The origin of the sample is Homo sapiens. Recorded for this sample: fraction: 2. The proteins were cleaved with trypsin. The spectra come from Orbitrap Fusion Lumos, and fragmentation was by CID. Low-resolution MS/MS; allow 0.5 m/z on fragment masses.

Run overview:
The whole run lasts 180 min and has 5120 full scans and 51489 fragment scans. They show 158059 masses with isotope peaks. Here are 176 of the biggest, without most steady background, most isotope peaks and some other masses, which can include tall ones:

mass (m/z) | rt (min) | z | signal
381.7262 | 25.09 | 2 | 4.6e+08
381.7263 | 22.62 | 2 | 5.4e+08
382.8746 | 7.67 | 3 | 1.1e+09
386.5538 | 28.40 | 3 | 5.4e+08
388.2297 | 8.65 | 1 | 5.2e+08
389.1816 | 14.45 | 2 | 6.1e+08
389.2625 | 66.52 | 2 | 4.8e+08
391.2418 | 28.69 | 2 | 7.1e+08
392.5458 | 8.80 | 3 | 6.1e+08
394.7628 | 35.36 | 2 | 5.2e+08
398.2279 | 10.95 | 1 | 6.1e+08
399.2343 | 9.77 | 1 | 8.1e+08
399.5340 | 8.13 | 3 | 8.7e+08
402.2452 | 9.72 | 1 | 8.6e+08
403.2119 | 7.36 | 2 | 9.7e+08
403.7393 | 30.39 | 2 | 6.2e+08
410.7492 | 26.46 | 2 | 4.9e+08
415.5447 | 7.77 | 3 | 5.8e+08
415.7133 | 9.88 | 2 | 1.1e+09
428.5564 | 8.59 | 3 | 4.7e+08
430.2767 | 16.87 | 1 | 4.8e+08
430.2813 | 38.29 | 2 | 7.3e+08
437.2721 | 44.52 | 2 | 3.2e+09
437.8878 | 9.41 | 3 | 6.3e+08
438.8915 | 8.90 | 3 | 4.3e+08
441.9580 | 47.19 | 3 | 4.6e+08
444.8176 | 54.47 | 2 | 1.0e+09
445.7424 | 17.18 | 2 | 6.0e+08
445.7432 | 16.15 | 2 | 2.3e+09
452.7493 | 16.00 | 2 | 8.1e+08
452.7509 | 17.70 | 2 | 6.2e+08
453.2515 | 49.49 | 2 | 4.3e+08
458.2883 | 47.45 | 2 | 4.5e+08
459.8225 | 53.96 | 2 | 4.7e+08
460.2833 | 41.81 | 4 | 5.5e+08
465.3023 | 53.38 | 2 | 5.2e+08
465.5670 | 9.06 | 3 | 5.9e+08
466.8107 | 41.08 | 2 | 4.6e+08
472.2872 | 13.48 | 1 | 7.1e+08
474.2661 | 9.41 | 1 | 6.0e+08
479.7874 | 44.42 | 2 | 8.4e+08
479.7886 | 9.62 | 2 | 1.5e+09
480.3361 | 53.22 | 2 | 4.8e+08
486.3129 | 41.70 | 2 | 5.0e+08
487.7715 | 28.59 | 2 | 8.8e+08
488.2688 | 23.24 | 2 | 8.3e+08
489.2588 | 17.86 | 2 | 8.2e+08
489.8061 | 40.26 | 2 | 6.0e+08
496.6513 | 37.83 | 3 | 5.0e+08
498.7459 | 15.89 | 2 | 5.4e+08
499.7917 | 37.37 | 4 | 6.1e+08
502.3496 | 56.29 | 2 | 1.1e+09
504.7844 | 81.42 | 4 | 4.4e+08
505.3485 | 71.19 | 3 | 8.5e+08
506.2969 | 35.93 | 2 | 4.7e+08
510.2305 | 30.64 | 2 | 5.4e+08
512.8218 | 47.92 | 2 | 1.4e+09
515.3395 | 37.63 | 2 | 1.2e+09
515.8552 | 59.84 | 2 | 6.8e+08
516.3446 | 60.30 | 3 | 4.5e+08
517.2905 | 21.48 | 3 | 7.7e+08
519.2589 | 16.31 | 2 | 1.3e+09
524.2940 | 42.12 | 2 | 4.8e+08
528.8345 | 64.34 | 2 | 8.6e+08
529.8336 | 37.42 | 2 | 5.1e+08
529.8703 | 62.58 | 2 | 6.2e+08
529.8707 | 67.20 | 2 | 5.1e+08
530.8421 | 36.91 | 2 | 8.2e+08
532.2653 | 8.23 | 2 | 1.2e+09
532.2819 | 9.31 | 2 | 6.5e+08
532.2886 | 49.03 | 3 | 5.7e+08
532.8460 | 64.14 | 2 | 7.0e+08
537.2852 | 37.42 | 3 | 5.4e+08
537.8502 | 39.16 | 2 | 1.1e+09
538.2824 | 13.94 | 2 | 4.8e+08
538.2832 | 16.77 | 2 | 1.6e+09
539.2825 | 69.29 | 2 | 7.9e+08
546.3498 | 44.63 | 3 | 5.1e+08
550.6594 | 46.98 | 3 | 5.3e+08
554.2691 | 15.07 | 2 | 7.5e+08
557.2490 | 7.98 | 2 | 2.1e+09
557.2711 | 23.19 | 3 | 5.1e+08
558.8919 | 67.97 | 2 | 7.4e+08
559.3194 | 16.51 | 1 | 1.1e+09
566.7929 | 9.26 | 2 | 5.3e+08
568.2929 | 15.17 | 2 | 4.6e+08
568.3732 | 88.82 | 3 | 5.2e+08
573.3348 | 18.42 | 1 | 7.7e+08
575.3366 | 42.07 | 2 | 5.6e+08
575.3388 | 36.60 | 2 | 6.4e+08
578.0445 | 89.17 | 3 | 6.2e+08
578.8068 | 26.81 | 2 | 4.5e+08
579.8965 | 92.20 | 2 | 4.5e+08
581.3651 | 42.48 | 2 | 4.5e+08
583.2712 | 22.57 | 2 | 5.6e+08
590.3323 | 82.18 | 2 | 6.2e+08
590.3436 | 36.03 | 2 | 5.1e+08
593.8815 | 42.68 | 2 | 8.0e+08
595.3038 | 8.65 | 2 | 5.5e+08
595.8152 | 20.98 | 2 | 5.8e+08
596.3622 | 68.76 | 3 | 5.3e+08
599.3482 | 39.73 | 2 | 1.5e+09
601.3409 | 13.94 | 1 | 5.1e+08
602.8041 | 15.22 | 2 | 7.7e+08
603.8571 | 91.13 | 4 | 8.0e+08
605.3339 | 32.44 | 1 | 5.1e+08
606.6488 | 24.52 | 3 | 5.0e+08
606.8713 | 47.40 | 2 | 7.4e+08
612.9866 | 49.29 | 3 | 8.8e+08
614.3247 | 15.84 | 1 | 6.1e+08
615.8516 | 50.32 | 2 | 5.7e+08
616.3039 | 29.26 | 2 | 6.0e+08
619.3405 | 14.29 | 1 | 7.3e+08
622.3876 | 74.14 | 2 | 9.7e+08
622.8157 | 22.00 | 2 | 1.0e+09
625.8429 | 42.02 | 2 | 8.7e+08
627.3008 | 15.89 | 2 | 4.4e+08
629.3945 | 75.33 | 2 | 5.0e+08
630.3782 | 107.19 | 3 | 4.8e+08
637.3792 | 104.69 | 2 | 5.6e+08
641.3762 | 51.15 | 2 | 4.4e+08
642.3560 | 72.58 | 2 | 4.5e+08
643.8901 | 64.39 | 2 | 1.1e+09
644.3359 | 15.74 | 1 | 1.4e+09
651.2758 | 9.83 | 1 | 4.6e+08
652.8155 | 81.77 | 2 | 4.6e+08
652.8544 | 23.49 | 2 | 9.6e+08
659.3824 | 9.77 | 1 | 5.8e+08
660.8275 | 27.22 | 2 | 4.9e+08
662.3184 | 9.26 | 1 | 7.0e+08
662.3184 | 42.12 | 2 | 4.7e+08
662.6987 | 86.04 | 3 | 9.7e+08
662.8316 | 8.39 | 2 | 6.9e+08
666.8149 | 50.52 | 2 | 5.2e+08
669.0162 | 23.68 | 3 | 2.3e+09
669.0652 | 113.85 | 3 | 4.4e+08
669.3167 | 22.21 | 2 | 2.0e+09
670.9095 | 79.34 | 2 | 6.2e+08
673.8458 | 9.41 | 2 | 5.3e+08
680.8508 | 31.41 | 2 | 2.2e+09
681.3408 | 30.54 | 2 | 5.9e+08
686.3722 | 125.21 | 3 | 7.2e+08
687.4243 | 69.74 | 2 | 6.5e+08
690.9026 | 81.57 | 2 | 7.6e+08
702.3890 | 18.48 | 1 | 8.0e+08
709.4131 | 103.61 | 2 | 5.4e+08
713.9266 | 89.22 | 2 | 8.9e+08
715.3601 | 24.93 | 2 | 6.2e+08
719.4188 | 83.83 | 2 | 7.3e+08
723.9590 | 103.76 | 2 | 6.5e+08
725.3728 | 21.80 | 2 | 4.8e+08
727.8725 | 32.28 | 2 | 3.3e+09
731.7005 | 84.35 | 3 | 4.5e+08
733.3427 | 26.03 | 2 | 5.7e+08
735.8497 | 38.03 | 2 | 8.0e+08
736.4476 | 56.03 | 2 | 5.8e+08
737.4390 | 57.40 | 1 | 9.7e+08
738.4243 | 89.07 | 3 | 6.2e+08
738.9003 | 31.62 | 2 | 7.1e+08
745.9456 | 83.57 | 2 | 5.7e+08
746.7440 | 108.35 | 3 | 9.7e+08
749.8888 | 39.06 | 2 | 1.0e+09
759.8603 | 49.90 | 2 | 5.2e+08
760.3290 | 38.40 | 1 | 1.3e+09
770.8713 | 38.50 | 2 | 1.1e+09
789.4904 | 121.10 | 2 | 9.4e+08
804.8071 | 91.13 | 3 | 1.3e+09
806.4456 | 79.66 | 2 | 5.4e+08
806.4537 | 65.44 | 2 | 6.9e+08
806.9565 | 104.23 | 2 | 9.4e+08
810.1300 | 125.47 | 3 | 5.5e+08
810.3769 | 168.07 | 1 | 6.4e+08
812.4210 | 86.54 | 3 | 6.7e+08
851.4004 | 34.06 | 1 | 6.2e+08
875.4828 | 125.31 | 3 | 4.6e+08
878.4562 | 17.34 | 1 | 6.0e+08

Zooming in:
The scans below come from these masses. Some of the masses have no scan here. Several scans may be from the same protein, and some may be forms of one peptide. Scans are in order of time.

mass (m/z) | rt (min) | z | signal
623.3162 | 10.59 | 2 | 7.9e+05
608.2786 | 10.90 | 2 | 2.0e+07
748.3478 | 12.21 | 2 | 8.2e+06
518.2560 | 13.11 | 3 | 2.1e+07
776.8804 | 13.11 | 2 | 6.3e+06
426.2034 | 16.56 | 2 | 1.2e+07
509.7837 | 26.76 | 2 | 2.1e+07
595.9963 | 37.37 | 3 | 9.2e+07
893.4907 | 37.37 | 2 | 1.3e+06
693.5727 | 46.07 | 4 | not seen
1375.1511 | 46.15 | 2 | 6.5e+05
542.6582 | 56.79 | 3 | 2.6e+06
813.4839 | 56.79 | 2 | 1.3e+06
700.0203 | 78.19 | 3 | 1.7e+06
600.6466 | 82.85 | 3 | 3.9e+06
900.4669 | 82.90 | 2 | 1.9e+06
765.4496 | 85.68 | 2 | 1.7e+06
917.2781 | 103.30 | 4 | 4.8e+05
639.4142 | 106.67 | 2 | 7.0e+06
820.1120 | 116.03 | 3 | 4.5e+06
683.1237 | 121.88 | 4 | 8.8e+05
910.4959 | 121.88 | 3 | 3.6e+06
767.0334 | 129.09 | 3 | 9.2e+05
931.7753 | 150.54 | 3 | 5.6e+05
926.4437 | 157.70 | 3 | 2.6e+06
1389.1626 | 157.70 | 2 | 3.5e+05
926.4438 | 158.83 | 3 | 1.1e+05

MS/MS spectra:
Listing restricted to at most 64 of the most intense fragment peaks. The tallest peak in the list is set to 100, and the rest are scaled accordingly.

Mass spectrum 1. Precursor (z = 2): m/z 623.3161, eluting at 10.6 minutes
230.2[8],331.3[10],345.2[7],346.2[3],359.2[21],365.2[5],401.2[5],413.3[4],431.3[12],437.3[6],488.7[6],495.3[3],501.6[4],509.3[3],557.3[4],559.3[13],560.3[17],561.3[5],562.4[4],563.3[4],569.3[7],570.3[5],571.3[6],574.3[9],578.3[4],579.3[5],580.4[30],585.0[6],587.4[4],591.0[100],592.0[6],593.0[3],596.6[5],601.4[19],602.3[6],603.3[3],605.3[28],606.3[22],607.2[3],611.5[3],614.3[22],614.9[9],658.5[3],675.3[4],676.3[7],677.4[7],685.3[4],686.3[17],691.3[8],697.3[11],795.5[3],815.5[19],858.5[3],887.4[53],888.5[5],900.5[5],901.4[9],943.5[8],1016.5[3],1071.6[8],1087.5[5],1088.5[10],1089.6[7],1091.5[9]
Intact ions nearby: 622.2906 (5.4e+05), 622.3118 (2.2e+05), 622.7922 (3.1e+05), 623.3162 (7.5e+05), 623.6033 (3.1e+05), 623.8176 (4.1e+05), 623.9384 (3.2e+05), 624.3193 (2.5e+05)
Top hit: [TMT6plex]-EPTEEQQR (confident)
From: Adhesion G protein-coupled receptor A3 (ADGRA3, Q8IWK6)
Explained peaks:
431.3,y3
560.3,y4
345.2,y5++
887.4,y7
359.2,b1
557.3,b3
686.3,b4
815.5,b5
943.5,b6
1071.6,b7
413.3,y3-H2O
331.3,a1
614.3,parent-H2O++
561.3,y4 13C
888.5,y7 13C

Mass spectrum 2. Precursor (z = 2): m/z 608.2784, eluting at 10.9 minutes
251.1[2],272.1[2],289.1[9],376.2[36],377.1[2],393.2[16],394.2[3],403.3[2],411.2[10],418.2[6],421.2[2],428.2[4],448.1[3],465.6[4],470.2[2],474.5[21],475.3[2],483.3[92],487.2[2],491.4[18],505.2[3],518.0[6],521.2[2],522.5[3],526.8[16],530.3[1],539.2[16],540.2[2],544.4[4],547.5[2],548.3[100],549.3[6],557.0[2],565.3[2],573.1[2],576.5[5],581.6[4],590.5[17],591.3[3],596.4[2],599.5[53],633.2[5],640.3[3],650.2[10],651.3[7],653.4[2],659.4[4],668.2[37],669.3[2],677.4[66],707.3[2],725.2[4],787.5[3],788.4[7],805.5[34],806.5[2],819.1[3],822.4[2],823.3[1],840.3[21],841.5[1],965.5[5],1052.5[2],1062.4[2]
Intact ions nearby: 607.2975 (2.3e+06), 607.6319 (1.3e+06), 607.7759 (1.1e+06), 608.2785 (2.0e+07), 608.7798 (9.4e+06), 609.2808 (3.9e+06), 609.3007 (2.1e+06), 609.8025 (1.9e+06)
Top hit: YSC[Carbamidomethyl]QEGDK[TMT6plex] (confident)
From: Protein S100-A2 (S100A2, P29034)
Explained peaks:
376.2,y1
491.4,y2
548.3,y3
677.4,y4
805.5,y5
965.5,y6
483.3,y6++
526.8,y7++
251.1,b2
411.2,b3
539.2,b4
668.2,b5
725.2,b6
840.3,b7
659.4,y4-H2O
787.5,y5-H2O
788.4,y5-NH3
474.5,y6-H2O++
393.2,b3-H2O
521.2,b4-H2O
650.2,b5-H2O
707.3,b6-H2O
640.3,a5
599.5,parent-H2O++
377.1,y1 13C
394.2,b3-H2O 13C
540.2,b4 13C
549.3,y3 13C
669.3,b5 13C
806.5,y5 13C
841.5,b7 13C

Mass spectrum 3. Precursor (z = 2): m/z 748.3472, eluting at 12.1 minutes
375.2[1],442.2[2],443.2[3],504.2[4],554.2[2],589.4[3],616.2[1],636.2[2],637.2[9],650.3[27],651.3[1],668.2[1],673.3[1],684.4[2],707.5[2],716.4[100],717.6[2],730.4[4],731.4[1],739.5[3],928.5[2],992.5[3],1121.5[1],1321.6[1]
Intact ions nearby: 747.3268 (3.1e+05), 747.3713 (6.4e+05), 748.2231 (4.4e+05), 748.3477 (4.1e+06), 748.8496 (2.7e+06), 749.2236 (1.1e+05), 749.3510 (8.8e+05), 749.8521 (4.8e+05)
Top hit: [Acetyl]-M[Oxidation]ESNK[TMT6plex]DEAER (fairly confident)
From: DnaJ homolog subfamily B member 12 (DNAJB12, Q9NXW2)
Explained peaks:
375.2,y3
504.2,y4
589.4,y8++
992.5,b6
1121.5,b7
1321.6,b9
739.5,parent-H2O++

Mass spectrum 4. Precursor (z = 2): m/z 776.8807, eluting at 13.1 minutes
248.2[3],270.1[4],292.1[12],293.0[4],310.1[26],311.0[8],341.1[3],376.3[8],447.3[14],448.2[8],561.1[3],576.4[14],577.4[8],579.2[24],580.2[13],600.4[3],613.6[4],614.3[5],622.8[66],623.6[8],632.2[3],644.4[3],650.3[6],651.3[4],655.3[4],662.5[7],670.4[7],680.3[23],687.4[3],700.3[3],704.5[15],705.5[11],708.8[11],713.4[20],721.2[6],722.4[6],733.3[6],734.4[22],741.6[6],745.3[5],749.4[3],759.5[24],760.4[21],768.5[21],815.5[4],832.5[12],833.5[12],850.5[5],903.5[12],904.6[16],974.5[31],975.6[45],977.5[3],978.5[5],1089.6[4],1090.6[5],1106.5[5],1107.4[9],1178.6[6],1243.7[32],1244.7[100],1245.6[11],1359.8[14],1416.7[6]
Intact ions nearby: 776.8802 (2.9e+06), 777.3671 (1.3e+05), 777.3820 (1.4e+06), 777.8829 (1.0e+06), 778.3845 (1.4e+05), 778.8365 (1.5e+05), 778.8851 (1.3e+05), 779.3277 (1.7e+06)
Top hit: HGDPGDAAQQEAK[TMT6plex] (confident)
From: Programmed cell death protein 5 (PDCD5, O14737)
Explained peaks:
376.3,y1
447.3,y2
576.4,y3
704.5,y4
832.5,y5
903.5,y6
974.5,y7
1089.6,y8
1243.7,y10
622.8,y10++
680.3,y11++
310.1,b3
579.2,b6
650.3,b7
721.2,b8
977.5,b10
1106.5,b11
687.4,y4-NH3
815.5,y5-NH3
292.1,b3-H2O
632.2,b7-H2O

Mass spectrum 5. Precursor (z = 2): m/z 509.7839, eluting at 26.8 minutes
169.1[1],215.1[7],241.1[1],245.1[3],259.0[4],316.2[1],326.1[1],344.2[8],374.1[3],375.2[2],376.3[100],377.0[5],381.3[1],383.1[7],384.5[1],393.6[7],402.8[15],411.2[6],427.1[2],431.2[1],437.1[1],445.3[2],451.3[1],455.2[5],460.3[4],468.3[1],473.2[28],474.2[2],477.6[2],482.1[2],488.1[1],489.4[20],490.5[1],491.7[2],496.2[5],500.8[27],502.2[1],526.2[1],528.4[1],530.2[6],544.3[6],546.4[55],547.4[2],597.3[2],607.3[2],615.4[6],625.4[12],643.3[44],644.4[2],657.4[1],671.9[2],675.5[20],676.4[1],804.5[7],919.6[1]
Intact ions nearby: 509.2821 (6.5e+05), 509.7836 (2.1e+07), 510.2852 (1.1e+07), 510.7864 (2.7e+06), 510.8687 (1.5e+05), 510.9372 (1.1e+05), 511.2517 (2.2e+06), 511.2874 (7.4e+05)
Top hit: VDEEGLK[TMT6plex] (confident)
From: Protein S100-A2 (S100A2, P29034)
Explained peaks:
376.3,y1
489.4,y2
546.4,y3
675.5,y4
804.5,y5
402.8,y5++
460.3,y6++
215.1,b2
344.2,b3
473.2,b4
530.2,b5
643.3,b6
455.2,b4-H2O
625.4,b6-H2O
445.3,a4
615.4,a6
500.8,parent-H2O++
474.2,b4 13C
490.5,y2 13C
547.4,y3 13C
644.4,b6 13C
676.4,y4 13C

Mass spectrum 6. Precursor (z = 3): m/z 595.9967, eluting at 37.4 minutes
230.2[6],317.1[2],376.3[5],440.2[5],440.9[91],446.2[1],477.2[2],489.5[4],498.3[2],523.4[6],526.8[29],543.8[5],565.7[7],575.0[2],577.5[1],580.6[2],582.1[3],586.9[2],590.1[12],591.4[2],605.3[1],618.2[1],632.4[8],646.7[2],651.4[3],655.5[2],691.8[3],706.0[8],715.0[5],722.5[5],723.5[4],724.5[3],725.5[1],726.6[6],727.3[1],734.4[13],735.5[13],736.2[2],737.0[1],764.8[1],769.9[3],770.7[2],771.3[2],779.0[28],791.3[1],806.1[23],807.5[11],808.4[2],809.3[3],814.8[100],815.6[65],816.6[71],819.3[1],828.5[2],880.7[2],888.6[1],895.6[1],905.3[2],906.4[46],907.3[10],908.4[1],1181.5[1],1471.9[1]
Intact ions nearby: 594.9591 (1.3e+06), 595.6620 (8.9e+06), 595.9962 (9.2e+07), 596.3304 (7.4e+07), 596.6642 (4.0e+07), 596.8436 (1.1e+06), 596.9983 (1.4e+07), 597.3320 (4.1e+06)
Top hit: [TMT6plex]-SC[Carbamidomethyl]QEGDK[TMT6plex]FK[TMT6plex] (confident)
From: Protein S100-A2 (S100A2, P29034)
Explained peaks:
376.3,y1
523.4,y2
880.7,y3
440.9,y3++
526.8,y5++
317.1,b1
734.4,b4
791.3,b5
906.4,b6
632.4,b7++
706.0,b8++
489.5,y4-H2O++
726.6,y8-H2O++
590.1,parent-H2O+++
907.3,b6 13C

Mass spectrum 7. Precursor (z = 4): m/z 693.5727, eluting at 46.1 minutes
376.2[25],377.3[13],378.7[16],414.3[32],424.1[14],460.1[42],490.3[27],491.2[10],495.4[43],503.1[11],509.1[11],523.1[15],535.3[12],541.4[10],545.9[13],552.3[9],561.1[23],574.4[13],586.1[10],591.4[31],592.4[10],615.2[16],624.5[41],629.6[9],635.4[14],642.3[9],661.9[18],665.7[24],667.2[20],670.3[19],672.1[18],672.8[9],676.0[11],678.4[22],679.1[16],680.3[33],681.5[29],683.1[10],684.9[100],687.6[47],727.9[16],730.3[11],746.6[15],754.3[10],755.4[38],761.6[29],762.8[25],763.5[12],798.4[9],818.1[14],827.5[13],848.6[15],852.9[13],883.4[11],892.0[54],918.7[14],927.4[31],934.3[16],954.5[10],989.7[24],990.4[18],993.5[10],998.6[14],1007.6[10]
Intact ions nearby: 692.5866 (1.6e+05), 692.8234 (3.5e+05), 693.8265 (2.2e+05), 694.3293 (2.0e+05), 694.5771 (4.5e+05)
Top hit: [TMT6plex]-EQSIC[Carbamidomethyl]AAEEQPAEDGQGETNK[TMT6plex] and a sodium ion in place of a proton (+21.982 Da), position not fixed by the fragments (fairly confident)
From: Translocation protein SEC63 homolog (SEC63, Q9UGP8)
Explained peaks:
376.2,y1
490.3,y2
591.4,y3
762.8,y12++
827.5,y13++
892.0,y14++
927.4,y15++
624.5,b9++
934.3,b15++
574.4,b3 or y3-NH3
491.2,y2 13C
592.4,y3 13C

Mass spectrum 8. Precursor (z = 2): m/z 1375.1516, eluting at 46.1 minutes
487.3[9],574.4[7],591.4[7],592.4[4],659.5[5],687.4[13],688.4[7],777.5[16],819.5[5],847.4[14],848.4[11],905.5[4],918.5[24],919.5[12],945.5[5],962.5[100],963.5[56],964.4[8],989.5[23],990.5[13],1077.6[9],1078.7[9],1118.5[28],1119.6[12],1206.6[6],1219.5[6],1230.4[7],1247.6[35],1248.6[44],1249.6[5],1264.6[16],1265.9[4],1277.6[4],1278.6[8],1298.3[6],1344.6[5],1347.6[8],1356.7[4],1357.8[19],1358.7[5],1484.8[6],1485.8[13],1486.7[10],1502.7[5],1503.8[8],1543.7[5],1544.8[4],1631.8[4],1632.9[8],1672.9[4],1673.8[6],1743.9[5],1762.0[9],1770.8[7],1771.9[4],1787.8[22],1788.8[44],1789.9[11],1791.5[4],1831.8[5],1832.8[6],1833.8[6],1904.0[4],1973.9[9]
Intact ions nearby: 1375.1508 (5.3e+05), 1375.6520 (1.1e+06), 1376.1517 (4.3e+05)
Top hit: [TMT6plex]-EQSIC[Carbamidomethyl]AAEEQPAEDGQGETNK[TMT6plex] (confident)
From: Translocation protein SEC63 homolog (SEC63, Q9UGP8)
Explained peaks:
591.4,y3
777.5,y5
905.5,y6
962.5,y7
1077.6,y8
1206.6,y9
1277.6,y10
1502.7,y12
1631.8,y13
1831.8,y15
487.3,b2
687.4,b4
847.4,b5
918.5,b6
989.5,b7
1118.5,b8
1247.6,b9
1543.7,b12
1672.9,b13
1787.8,b14
945.5,y7-NH3
1356.7,y11-H2O
1484.8,y12-H2O
1485.8,y12-NH3
1743.9,y14-NH3
1230.4,b9-NH3
1770.8,b14-NH3
659.5,a4
819.5,a5
1219.5,a9
1347.6,a10
688.4,b4 13C
919.5,b6 13C
963.5,y7 13C
990.5,b7 13C
1119.6,b8 13C
1486.7,y12-NH3 13C
1544.8,b12 13C
1771.9,b14-NH3 13C
1832.8,y15 13C

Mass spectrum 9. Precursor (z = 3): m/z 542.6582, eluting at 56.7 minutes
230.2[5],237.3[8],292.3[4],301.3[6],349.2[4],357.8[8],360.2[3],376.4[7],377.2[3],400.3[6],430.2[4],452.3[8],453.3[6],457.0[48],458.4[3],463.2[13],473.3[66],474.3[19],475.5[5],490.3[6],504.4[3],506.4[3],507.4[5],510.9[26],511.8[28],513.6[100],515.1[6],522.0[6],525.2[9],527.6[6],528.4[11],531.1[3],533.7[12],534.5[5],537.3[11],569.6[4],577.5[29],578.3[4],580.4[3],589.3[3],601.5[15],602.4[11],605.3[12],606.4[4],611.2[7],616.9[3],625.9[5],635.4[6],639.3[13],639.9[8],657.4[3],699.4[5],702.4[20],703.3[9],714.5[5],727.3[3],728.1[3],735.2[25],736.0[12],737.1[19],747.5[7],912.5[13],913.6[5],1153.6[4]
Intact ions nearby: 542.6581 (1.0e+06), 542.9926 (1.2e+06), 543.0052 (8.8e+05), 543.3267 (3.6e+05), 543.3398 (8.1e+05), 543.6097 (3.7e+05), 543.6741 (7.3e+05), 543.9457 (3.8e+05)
Top hit: [TMT6plex]-SQEQPLLQPK[TMT6plex] (confident)
From: RING finger protein unkempt homolog (UNK, Q9C0B0)
Explained peaks:
376.4,y1
473.3,y2
237.3,y2++
601.5,y3
301.3,y3++
714.5,y4
357.8,y4++
463.2,y6++
702.4,b4
400.3,b5++
912.5,b6
457.0,b6++
513.6,b7++
1153.6,b8
577.5,b8++
625.9,b9++
474.3,y2 13C
703.3,b4 13C
913.6,b6 13C

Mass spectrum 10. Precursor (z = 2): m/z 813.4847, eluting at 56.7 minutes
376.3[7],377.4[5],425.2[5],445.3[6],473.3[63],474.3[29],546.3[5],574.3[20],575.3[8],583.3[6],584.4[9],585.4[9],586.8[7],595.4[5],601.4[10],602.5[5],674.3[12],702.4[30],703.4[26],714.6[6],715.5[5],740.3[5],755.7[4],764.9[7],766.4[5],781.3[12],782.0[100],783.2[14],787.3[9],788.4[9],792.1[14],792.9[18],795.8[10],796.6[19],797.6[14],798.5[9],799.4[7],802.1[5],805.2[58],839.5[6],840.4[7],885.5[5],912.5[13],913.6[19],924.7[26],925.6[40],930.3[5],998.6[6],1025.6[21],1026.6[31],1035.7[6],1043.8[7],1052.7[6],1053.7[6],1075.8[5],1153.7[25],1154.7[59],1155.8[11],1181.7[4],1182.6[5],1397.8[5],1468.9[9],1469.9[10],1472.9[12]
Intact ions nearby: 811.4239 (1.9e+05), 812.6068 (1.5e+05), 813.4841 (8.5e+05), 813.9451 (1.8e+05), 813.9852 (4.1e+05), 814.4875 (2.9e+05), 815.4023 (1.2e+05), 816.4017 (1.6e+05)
Same neutral mass as scan 9, in a different charge state and at about the same time. The peaks in common include that scan's b4, b6, b8, y1, y2, y3 and y4.
Top hit: [TMT6plex]-SQEQPLLQPK[TMT6plex] (confident)
From: RING finger protein unkempt homolog (UNK, Q9C0B0)
Explained peaks:
376.3,y1
473.3,y2
601.4,y3
714.6,y4
924.7,y6
1052.7,y7
1181.7,y8
445.3,b2
574.3,b3
702.4,b4
799.4,b5
912.5,b6
1025.6,b7
1153.7,b8
584.4,y3-NH3
1035.7,y7-NH3
781.3,b5-H2O
546.3,a3
674.3,a4
575.3,b3 13C

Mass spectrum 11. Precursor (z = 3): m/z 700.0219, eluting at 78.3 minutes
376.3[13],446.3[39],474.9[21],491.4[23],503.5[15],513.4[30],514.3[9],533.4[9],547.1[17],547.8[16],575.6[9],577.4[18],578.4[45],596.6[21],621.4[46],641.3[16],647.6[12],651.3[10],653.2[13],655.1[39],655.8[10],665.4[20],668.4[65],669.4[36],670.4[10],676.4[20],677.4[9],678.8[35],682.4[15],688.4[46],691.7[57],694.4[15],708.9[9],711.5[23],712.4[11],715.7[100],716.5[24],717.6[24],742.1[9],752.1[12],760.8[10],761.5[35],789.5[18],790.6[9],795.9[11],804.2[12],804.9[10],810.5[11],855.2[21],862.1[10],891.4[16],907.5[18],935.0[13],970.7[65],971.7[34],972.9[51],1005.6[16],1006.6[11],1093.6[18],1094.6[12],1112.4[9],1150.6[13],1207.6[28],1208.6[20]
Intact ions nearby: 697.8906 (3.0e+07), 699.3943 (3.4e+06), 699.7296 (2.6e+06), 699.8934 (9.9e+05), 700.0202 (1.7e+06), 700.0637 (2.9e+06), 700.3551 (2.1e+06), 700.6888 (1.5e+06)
Top hit: [TMT6plex]-LASEYNWGGPESSDK[TMT6plex] (fairly confident)
From: N-terminal kinase-like protein (SCYL1, Q96KG9)
Explained peaks:
376.3,y1
491.4,y2
578.4,y3
665.4,y4
891.4,y6
446.3,y6++
474.9,y7++
1005.6,y8
503.5,y8++
596.6,y9++
907.5,b6
1093.6,b7
1150.6,b8
1207.6,b9
760.8,b12++
862.1,b14++
752.1,b12-H2O++
653.2,b10++ or y10++
1006.6,y8 13C
1094.6,b7 13C
1208.6,b9 13C

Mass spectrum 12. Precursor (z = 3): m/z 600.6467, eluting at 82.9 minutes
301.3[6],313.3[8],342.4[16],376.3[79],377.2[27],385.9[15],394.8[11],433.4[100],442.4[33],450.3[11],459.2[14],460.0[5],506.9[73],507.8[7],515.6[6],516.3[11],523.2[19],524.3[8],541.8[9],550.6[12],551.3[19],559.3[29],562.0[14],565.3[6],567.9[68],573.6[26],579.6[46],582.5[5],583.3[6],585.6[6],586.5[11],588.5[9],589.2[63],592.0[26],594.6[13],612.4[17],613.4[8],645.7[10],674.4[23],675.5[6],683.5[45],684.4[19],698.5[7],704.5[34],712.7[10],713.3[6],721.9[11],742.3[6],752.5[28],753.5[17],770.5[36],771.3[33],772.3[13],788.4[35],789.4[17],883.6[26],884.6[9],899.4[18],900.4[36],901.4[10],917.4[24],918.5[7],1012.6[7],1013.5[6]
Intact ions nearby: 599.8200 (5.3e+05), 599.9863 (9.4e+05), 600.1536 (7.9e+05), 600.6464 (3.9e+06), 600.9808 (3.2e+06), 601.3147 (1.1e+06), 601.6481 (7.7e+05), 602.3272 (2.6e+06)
Top hit: [TMT6plex]-APTLASLENC[Trioxidation]M[Oxidation]K[TMT6plex] (fairly confident)
From: Translocation protein SEC63 homolog (SEC63, Q9UGP8)
Explained peaks:
376.3,y1
674.4,y3
788.4,y4
394.8,y4++
917.4,y5
459.2,y5++
515.6,y6++
559.3,y7++
301.3,b1
612.4,b4
683.5,b5
770.5,b6
385.9,b6++
883.6,b7
442.4,b7++
1012.6,b8
506.9,b8++
899.4,y5-H2O
900.4,y5-NH3
752.5,b6-H2O
433.4,b7-H2O++
377.2,y1 13C
613.4,b4 13C
675.5,y3 13C
684.4,b5 13C
753.5,b6-H2O 13C
789.4,y4 13C
884.6,b7 13C
901.4,y5-NH3 13C
918.5,y5 13C

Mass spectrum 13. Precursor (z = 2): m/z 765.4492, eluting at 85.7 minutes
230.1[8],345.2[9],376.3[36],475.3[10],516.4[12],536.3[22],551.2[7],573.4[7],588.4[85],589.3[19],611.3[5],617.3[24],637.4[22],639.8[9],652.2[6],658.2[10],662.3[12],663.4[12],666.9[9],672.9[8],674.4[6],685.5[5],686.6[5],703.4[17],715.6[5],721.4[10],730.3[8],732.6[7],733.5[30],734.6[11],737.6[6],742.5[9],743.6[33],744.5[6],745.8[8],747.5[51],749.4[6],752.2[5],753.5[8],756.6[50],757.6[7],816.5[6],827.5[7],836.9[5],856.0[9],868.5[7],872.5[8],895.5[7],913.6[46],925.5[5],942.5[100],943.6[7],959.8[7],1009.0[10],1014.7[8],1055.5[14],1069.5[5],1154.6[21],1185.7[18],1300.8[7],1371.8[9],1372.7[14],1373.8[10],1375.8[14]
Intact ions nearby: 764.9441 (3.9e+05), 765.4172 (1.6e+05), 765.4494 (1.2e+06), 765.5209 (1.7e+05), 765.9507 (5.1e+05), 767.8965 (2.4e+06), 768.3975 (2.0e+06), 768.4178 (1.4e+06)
Top hit: [TMT6plex]-DGNTPLDLVK[TMT6plex] (confident)
From: Poly [ADP-ribose] polymerase tankyrase-1 (TNKS, O95271) (or a close relative)
Explained peaks:
376.3,y1
475.3,y2
588.4,y3
703.4,y4
816.5,y5
913.6,y6
1014.7,y7
1185.7,y9
345.2,b1
516.4,b3
617.3,b4
827.5,b6
942.5,b7
1055.5,b8
1154.6,b9
685.5,y4-H2O
925.5,b7-NH3
756.6,parent-H2O++
943.6,b7 13C

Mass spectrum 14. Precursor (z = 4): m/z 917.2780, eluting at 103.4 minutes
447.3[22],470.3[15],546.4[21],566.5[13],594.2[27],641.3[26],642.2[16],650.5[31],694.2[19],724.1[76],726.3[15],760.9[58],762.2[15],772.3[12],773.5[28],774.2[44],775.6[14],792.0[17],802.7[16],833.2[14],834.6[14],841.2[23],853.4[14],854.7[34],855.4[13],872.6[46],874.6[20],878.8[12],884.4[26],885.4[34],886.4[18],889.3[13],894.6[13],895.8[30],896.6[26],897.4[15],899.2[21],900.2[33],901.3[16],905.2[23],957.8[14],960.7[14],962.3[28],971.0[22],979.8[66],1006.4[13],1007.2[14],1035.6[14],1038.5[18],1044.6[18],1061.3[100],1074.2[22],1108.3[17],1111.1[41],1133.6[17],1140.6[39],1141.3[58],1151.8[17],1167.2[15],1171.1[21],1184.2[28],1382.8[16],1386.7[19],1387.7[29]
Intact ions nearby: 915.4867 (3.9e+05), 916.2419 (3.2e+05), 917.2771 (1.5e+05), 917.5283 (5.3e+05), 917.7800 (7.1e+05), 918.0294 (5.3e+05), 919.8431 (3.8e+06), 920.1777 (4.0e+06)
Top hit: [TMT6plex]-K[TMT6plex]ATGSPVSIFVYDVK[TMT6plex]PGAEEQTQVAK[TMT6plex] (confident)
From: N-terminal kinase-like protein (SCYL1, Q96KG9)
Explained peaks:
447.3,y2
546.4,y3
775.6,y5
1386.7,y11
872.6,y12++
979.8,y14++
1061.3,y15++
1111.1,y16++
1184.2,y17++
594.2,b8++
650.5,b9++
724.1,b10++
773.5,b11++
962.3,b14++
1140.6,b15++
760.9,b15+++
1074.2,b24+++
1382.8,y21++ or b20++

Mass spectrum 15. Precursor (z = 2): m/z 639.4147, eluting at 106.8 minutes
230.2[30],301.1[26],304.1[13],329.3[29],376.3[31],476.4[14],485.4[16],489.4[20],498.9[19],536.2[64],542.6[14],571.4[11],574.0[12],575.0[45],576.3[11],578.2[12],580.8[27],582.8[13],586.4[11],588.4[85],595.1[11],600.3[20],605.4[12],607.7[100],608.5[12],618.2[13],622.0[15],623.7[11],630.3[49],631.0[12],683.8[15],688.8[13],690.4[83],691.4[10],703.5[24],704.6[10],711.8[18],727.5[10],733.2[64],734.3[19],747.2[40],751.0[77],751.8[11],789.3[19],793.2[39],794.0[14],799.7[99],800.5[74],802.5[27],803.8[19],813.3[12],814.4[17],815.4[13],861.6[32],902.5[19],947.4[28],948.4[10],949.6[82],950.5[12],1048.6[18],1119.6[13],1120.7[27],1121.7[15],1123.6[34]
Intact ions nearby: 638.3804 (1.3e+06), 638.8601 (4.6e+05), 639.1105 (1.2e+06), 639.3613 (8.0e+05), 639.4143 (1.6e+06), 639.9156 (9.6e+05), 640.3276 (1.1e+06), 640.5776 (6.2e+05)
Top hit: [TMT6plex]-VFVDVLK[TMT6plex] (confident)
From: FYVE, RhoGEF and PH domain-containing protein 6 (FGD6, Q6ZV73)
Explained peaks:
376.3,y1
489.4,y2
588.4,y3
703.5,y4
802.5,y5
949.6,y6
329.3,b1
476.4,b2
690.4,b4
789.3,b5
902.5,b6
571.4,y3-NH3
630.3,parent-H2O++
691.4,b4 13C
704.6,y4 13C
950.5,y6 13C

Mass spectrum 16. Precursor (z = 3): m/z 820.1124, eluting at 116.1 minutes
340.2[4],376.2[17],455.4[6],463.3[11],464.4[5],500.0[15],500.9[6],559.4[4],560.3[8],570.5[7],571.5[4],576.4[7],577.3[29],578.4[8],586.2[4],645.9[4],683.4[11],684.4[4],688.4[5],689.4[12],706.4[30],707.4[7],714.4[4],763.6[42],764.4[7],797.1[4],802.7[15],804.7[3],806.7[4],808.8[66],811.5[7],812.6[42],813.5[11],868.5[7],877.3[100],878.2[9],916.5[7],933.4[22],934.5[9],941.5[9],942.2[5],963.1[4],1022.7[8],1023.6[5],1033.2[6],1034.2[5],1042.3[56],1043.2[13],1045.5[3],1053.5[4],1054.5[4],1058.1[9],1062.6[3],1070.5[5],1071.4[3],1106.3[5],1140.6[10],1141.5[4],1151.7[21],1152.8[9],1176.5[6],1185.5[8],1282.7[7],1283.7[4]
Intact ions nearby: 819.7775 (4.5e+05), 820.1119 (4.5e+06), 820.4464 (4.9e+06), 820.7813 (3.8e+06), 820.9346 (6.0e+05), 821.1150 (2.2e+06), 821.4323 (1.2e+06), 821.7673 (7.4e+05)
Top hit: [TMT6plex]-QLVLEPLEMNENLENSK[TMT6plex] (confident)
From: FYVE, RhoGEF and PH domain-containing protein 6 (FGD6, Q6ZV73)
Explained peaks:
376.2,y1
463.3,y2
577.3,y3
706.4,y4
933.4,y6
1062.6,y7
570.5,b3
683.4,b4
812.6,b5
1022.7,b7
1151.7,b8
576.4,b8++
1282.7,b9
763.6,b11++
877.3,b13++
941.5,b14++
1042.3,b16++
559.4,y3-H2O
560.3,y3-NH3
688.4,y4-H2O
689.4,y4-NH3
916.5,y6-NH3
1045.5,y7-NH3
811.5,b12-H2O++
578.4,y3 13C
684.4,b4 13C
707.4,y4 13C
813.5,b5 13C
934.5,y6 13C
1023.6,b7 13C
1152.8,b8 13C
1283.7,b9 13C

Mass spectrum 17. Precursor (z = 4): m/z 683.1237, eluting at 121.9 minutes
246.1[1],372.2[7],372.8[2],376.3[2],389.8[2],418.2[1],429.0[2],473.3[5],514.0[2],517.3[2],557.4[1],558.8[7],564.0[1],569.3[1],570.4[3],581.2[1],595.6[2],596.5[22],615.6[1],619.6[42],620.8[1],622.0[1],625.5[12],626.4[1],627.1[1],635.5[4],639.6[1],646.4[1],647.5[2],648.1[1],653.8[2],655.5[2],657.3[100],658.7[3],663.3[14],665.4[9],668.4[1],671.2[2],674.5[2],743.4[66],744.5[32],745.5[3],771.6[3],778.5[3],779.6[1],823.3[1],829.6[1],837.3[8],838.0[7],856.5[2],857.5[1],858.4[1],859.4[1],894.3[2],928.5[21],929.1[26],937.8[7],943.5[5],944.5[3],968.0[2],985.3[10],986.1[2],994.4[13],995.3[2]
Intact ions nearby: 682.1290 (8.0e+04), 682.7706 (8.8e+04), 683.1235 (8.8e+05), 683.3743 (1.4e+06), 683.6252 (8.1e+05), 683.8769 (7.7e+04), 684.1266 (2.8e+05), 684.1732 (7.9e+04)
Top hit: [TMT6plex]-K[TMT6plex]LAEVTEEEWLSIPEVGDAR (confident)
From: Pre-mRNA-processing factor 6 (PRPF6, O94906)
Explained peaks:
743.4,y7
372.2,y7++
856.5,y8
943.5,y9
771.6,b3
894.3,b11++
937.8,b12++
994.4,b13++
928.5,b12-H2O++
985.3,b13-H2O++
744.5,y7 13C
857.5,y8 13C
944.5,y9 13C

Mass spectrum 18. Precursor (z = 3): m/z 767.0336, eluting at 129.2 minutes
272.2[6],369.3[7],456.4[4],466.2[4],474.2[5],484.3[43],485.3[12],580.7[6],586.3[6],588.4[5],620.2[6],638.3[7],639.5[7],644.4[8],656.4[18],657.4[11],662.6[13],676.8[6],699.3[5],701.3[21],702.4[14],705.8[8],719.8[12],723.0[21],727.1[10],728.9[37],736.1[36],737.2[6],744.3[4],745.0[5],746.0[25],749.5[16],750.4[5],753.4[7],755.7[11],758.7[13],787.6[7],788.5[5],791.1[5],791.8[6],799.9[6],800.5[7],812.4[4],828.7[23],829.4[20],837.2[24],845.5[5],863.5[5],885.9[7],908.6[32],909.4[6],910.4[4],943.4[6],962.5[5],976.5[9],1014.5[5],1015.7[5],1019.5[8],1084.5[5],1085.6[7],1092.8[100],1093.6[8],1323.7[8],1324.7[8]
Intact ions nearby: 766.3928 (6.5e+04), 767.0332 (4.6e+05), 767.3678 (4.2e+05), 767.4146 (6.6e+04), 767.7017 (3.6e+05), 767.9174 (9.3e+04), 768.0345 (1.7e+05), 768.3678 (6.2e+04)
Top hit: [TMT6plex]-LITVMC[Carbamidomethyl]NDFFQGC[Carbamidomethyl]PDRP (confident)
From: Protein S100-A2 (S100A2, P29034)
Explained peaks:
272.2,y2
484.3,y4
644.4,y5
701.3,y6
829.4,y7
976.5,y8
676.8,y11++
456.4,b2
656.4,b4
787.6,b5
1323.7,b9
662.6,b9++
736.1,b10++
799.9,b11++
828.7,b12++
908.6,b13++
1014.5,b15++
1092.8,b16++
369.3,y3-H2O
466.2,y4-H2O
812.4,y7-NH3
727.1,b10-H2O++
485.3,y4 13C
1324.7,b9 13C

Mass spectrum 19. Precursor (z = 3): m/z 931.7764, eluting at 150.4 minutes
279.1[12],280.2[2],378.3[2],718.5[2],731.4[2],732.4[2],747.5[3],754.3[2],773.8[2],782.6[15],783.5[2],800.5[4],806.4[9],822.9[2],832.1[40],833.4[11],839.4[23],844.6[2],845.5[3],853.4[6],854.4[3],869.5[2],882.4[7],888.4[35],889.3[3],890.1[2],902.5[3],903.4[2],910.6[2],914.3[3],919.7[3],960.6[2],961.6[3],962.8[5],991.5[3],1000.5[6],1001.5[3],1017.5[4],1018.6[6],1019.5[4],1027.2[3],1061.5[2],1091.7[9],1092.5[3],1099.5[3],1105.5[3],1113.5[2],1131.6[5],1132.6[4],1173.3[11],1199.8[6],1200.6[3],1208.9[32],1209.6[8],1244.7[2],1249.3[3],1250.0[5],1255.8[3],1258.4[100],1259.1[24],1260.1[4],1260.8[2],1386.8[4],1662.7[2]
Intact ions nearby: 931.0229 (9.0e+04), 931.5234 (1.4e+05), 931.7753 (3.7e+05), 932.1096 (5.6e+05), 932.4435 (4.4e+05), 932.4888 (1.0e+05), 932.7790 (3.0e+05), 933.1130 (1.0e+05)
Top hit: [TMT6plex]-LM[Oxidation]GSLDENSDQQVDFQEYAVFL (fairly confident)
From: Protein S100-A2 (S100A2, P29034)
Explained peaks:
279.1,y2
378.3,y3
869.5,y7
1131.6,y9
747.5,b5
991.5,b7
1105.5,b8
718.5,b11++
782.6,b12++
1662.7,b13
832.1,b13++
1027.2,b16++
1091.7,b17++
1173.3,b18++
1208.9,b19++
1258.4,b20++
1113.5,y9-H2O
822.9,b13-H2O++
1249.3,b20-H2O++
1132.6,y9 13C

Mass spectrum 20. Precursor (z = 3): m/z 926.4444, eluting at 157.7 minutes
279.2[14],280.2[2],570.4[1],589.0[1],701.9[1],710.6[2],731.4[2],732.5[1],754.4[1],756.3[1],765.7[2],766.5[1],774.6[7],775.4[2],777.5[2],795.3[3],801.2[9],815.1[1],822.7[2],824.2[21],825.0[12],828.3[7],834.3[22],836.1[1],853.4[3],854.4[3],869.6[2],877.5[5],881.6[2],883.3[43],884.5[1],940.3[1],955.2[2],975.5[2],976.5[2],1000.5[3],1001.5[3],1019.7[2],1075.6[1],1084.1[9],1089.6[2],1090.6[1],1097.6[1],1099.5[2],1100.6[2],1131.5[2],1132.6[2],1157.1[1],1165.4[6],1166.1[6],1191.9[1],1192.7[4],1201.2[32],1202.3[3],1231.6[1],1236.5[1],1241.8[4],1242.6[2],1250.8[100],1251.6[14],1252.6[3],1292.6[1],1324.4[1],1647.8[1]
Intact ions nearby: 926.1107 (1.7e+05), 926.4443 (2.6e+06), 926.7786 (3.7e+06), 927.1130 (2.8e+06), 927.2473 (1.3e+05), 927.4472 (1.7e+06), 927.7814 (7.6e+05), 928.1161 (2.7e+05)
Relative to scan 19, this peptide measures about 16.00 Da lighter. Recurring here: scan 19's y2 and y7. Moved by the same mass, divided by the ion's charge: that scan's b11++ to 710.6, b12++ to 774.6, b13++ to 824.2, b18++ to 1165.4.
Top hit: [TMT6plex]-LMGSLDENSDQQVDFQEYAVFL (fairly confident)
From: Protein S100-A2 (S100A2, P29034)
Explained peaks:
279.2,y2
869.6,y7
710.6,b11++
774.6,b12++
824.2,b13++
881.6,b14++
1165.4,b18++
828.3,b6-H2O

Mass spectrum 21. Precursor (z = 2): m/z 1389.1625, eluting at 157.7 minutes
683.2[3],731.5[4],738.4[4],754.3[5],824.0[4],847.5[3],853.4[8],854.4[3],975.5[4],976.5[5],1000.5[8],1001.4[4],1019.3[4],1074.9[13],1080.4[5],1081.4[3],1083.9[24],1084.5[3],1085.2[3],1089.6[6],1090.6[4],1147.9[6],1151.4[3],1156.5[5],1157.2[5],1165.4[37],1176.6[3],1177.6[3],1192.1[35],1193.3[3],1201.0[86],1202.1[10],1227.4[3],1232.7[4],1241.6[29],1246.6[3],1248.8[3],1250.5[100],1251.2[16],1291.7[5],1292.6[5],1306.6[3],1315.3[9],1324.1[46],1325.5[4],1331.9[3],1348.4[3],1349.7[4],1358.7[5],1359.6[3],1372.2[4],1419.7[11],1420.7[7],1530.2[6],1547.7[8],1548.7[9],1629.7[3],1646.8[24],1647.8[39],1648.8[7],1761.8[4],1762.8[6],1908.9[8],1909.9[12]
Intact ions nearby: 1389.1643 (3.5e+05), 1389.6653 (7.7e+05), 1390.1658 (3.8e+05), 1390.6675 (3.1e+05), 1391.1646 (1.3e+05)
Relative to scan 19, this peptide measures about 16.00 Da lighter. Moved by the same mass: scan 19's b5 to 731.5, b7 to 975.5, b8 to 1089.6, b13 to 1646.8.
Top hit: [TMT6plex]-LMGSLDENSDQQVDFQEYAVFL (fairly confident)
From: Protein S100-A2 (S100A2, P29034)
Explained peaks:
1358.7,y11
731.5,b5
975.5,b7
1089.6,b8
1176.6,b9
1291.7,b10
1419.7,b11
1547.7,b12
1646.8,b13
1761.8,b14
1908.9,b15
1629.7,b13-NH3
1090.6,b8 13C
1359.6,y11 13C
1420.7,b11 13C
1548.7,b12 13C

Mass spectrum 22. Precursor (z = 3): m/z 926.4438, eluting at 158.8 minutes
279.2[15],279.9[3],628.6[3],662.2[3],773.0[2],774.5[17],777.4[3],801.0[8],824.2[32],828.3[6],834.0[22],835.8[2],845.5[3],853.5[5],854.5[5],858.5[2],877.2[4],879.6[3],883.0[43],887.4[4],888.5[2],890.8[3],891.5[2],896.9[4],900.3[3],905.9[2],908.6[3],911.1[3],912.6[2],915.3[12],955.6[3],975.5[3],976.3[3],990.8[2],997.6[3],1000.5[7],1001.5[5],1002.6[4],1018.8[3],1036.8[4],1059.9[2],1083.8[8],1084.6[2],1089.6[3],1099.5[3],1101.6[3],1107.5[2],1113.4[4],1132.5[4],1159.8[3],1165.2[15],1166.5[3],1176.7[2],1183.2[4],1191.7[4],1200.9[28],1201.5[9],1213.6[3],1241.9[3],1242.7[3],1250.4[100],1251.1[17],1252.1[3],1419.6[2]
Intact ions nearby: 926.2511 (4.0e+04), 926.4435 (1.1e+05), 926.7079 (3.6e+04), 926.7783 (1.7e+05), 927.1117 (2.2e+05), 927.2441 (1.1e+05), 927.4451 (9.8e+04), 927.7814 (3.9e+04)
The same neutral mass as scan 21, in a different charge state. The peaks in common include that scan's b7, b8, b9 and b11.
Top hit: [TMT6plex]-LMGSLDENSDQQVDFQEYAVFL (tentative)
From: Protein S100-A2 (S100A2, P29034), if the peptide is right
Explained peaks:
279.2,y2
975.5,b7
1089.6,b8
1176.7,b9
1419.6,b11
774.5,b12++
824.2,b13++
1165.2,b18++
1200.9,b19++
1250.4,b20++
1113.4,y9-H2O

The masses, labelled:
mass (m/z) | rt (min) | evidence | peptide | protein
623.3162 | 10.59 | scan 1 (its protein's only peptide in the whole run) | [TMT6plex]-EPTEEQQR | ADGRA3 (rests on one peptide)
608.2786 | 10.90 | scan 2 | YSC[Carbamidomethyl]QEGDK[TMT6plex] | S100A2
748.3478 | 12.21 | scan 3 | [Acetyl]-M[Oxidation]ESNK[TMT6plex]DEAER | DNAJB12
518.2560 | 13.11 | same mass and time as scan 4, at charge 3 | HGDPGDAAQQEAK[TMT6plex] | PDCD5
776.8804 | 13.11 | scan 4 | HGDPGDAAQQEAK[TMT6plex] | PDCD5
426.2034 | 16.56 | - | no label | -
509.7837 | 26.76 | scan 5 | VDEEGLK[TMT6plex] | S100A2
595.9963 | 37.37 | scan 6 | [TMT6plex]-SC[Carbamidomethyl]QEGDK[TMT6plex]FK[TMT6plex] | S100A2
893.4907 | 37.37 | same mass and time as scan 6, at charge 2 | [TMT6plex]-SC[Carbamidomethyl]QEGDK[TMT6plex]FK[TMT6plex] | S100A2
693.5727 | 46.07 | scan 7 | [TMT6plex]-EQSIC[Carbamidomethyl]AAEEQPAEDGQGETNK[TMT6plex] with a sodium ion in place of a proton (+21.982 Da) (unlocalised) | SEC63
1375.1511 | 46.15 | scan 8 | [TMT6plex]-EQSIC[Carbamidomethyl]AAEEQPAEDGQGETNK[TMT6plex] | SEC63
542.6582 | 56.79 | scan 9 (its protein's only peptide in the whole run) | [TMT6plex]-SQEQPLLQPK[TMT6plex] | UNK (rests on one peptide)
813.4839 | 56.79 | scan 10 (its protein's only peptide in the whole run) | [TMT6plex]-SQEQPLLQPK[TMT6plex] | UNK (rests on one peptide)
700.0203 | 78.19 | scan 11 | [TMT6plex]-LASEYNWGGPESSDK[TMT6plex] | SCYL1
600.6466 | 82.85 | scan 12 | [TMT6plex]-APTLASLENC[Trioxidation]M[Oxidation]K[TMT6plex] | SEC63
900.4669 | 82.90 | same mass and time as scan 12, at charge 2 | [TMT6plex]-APTLASLENC[Trioxidation]M[Oxidation]K[TMT6plex] | SEC63
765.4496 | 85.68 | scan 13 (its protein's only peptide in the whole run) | [TMT6plex]-DGNTPLDLVK[TMT6plex] | TNKS (or a close relative) (rests on one peptide)
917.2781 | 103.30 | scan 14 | [TMT6plex]-K[TMT6plex]ATGSPVSIFVYDVK[TMT6plex]PGAEEQTQVAK[TMT6plex] | SCYL1
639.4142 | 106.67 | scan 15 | [TMT6plex]-VFVDVLK[TMT6plex] | FGD6
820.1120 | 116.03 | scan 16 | [TMT6plex]-QLVLEPLEMNENLENSK[TMT6plex] | FGD6
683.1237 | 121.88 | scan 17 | [TMT6plex]-K[TMT6plex]LAEVTEEEWLSIPEVGDAR | PRPF6
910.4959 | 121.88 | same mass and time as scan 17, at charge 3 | [TMT6plex]-K[TMT6plex]LAEVTEEEWLSIPEVGDAR | PRPF6
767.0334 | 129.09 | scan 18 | [TMT6plex]-LITVMC[Carbamidomethyl]NDFFQGC[Carbamidomethyl]PDRP | S100A2
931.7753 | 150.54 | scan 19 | [TMT6plex]-LM[Oxidation]GSLDENSDQQVDFQEYAVFL | S100A2
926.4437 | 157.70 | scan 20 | [TMT6plex]-LMGSLDENSDQQVDFQEYAVFL | S100A2
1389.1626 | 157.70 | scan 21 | [TMT6plex]-LMGSLDENSDQQVDFQEYAVFL | S100A2
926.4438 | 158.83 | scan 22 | [TMT6plex]-LMGSLDENSDQQVDFQEYAVFL (uncertain) | S100A2, if the peptide is right

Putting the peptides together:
- Scans 2, 5, 6, 18, 19, 20 and 21: 5 peptides of Protein S100-A2 (S100A2, P29034). These scans cover residues 20-29, 51-57, 59-80 and 82-98 of its 98 residues. Scan 22 may belong here too.
- Scans 7, 8 and 12: 2 peptides of Translocation protein SEC63 homolog (SEC63, Q9UGP8). These scans cover residues 357-368 and 486-506 of its 760 residues.
- Scans 11 and 14: 2 peptides of N-terminal kinase-like protein (SCYL1, Q96KG9). These scans cover residues 37-62 and 721-735 of its 808 residues.
- Scans 15 and 16: 2 peptides of FYVE, RhoGEF and PH domain-containing protein 6 (FGD6, Q6ZV73). These scans cover residues 130-146 and 885-891 of its 1430 residues.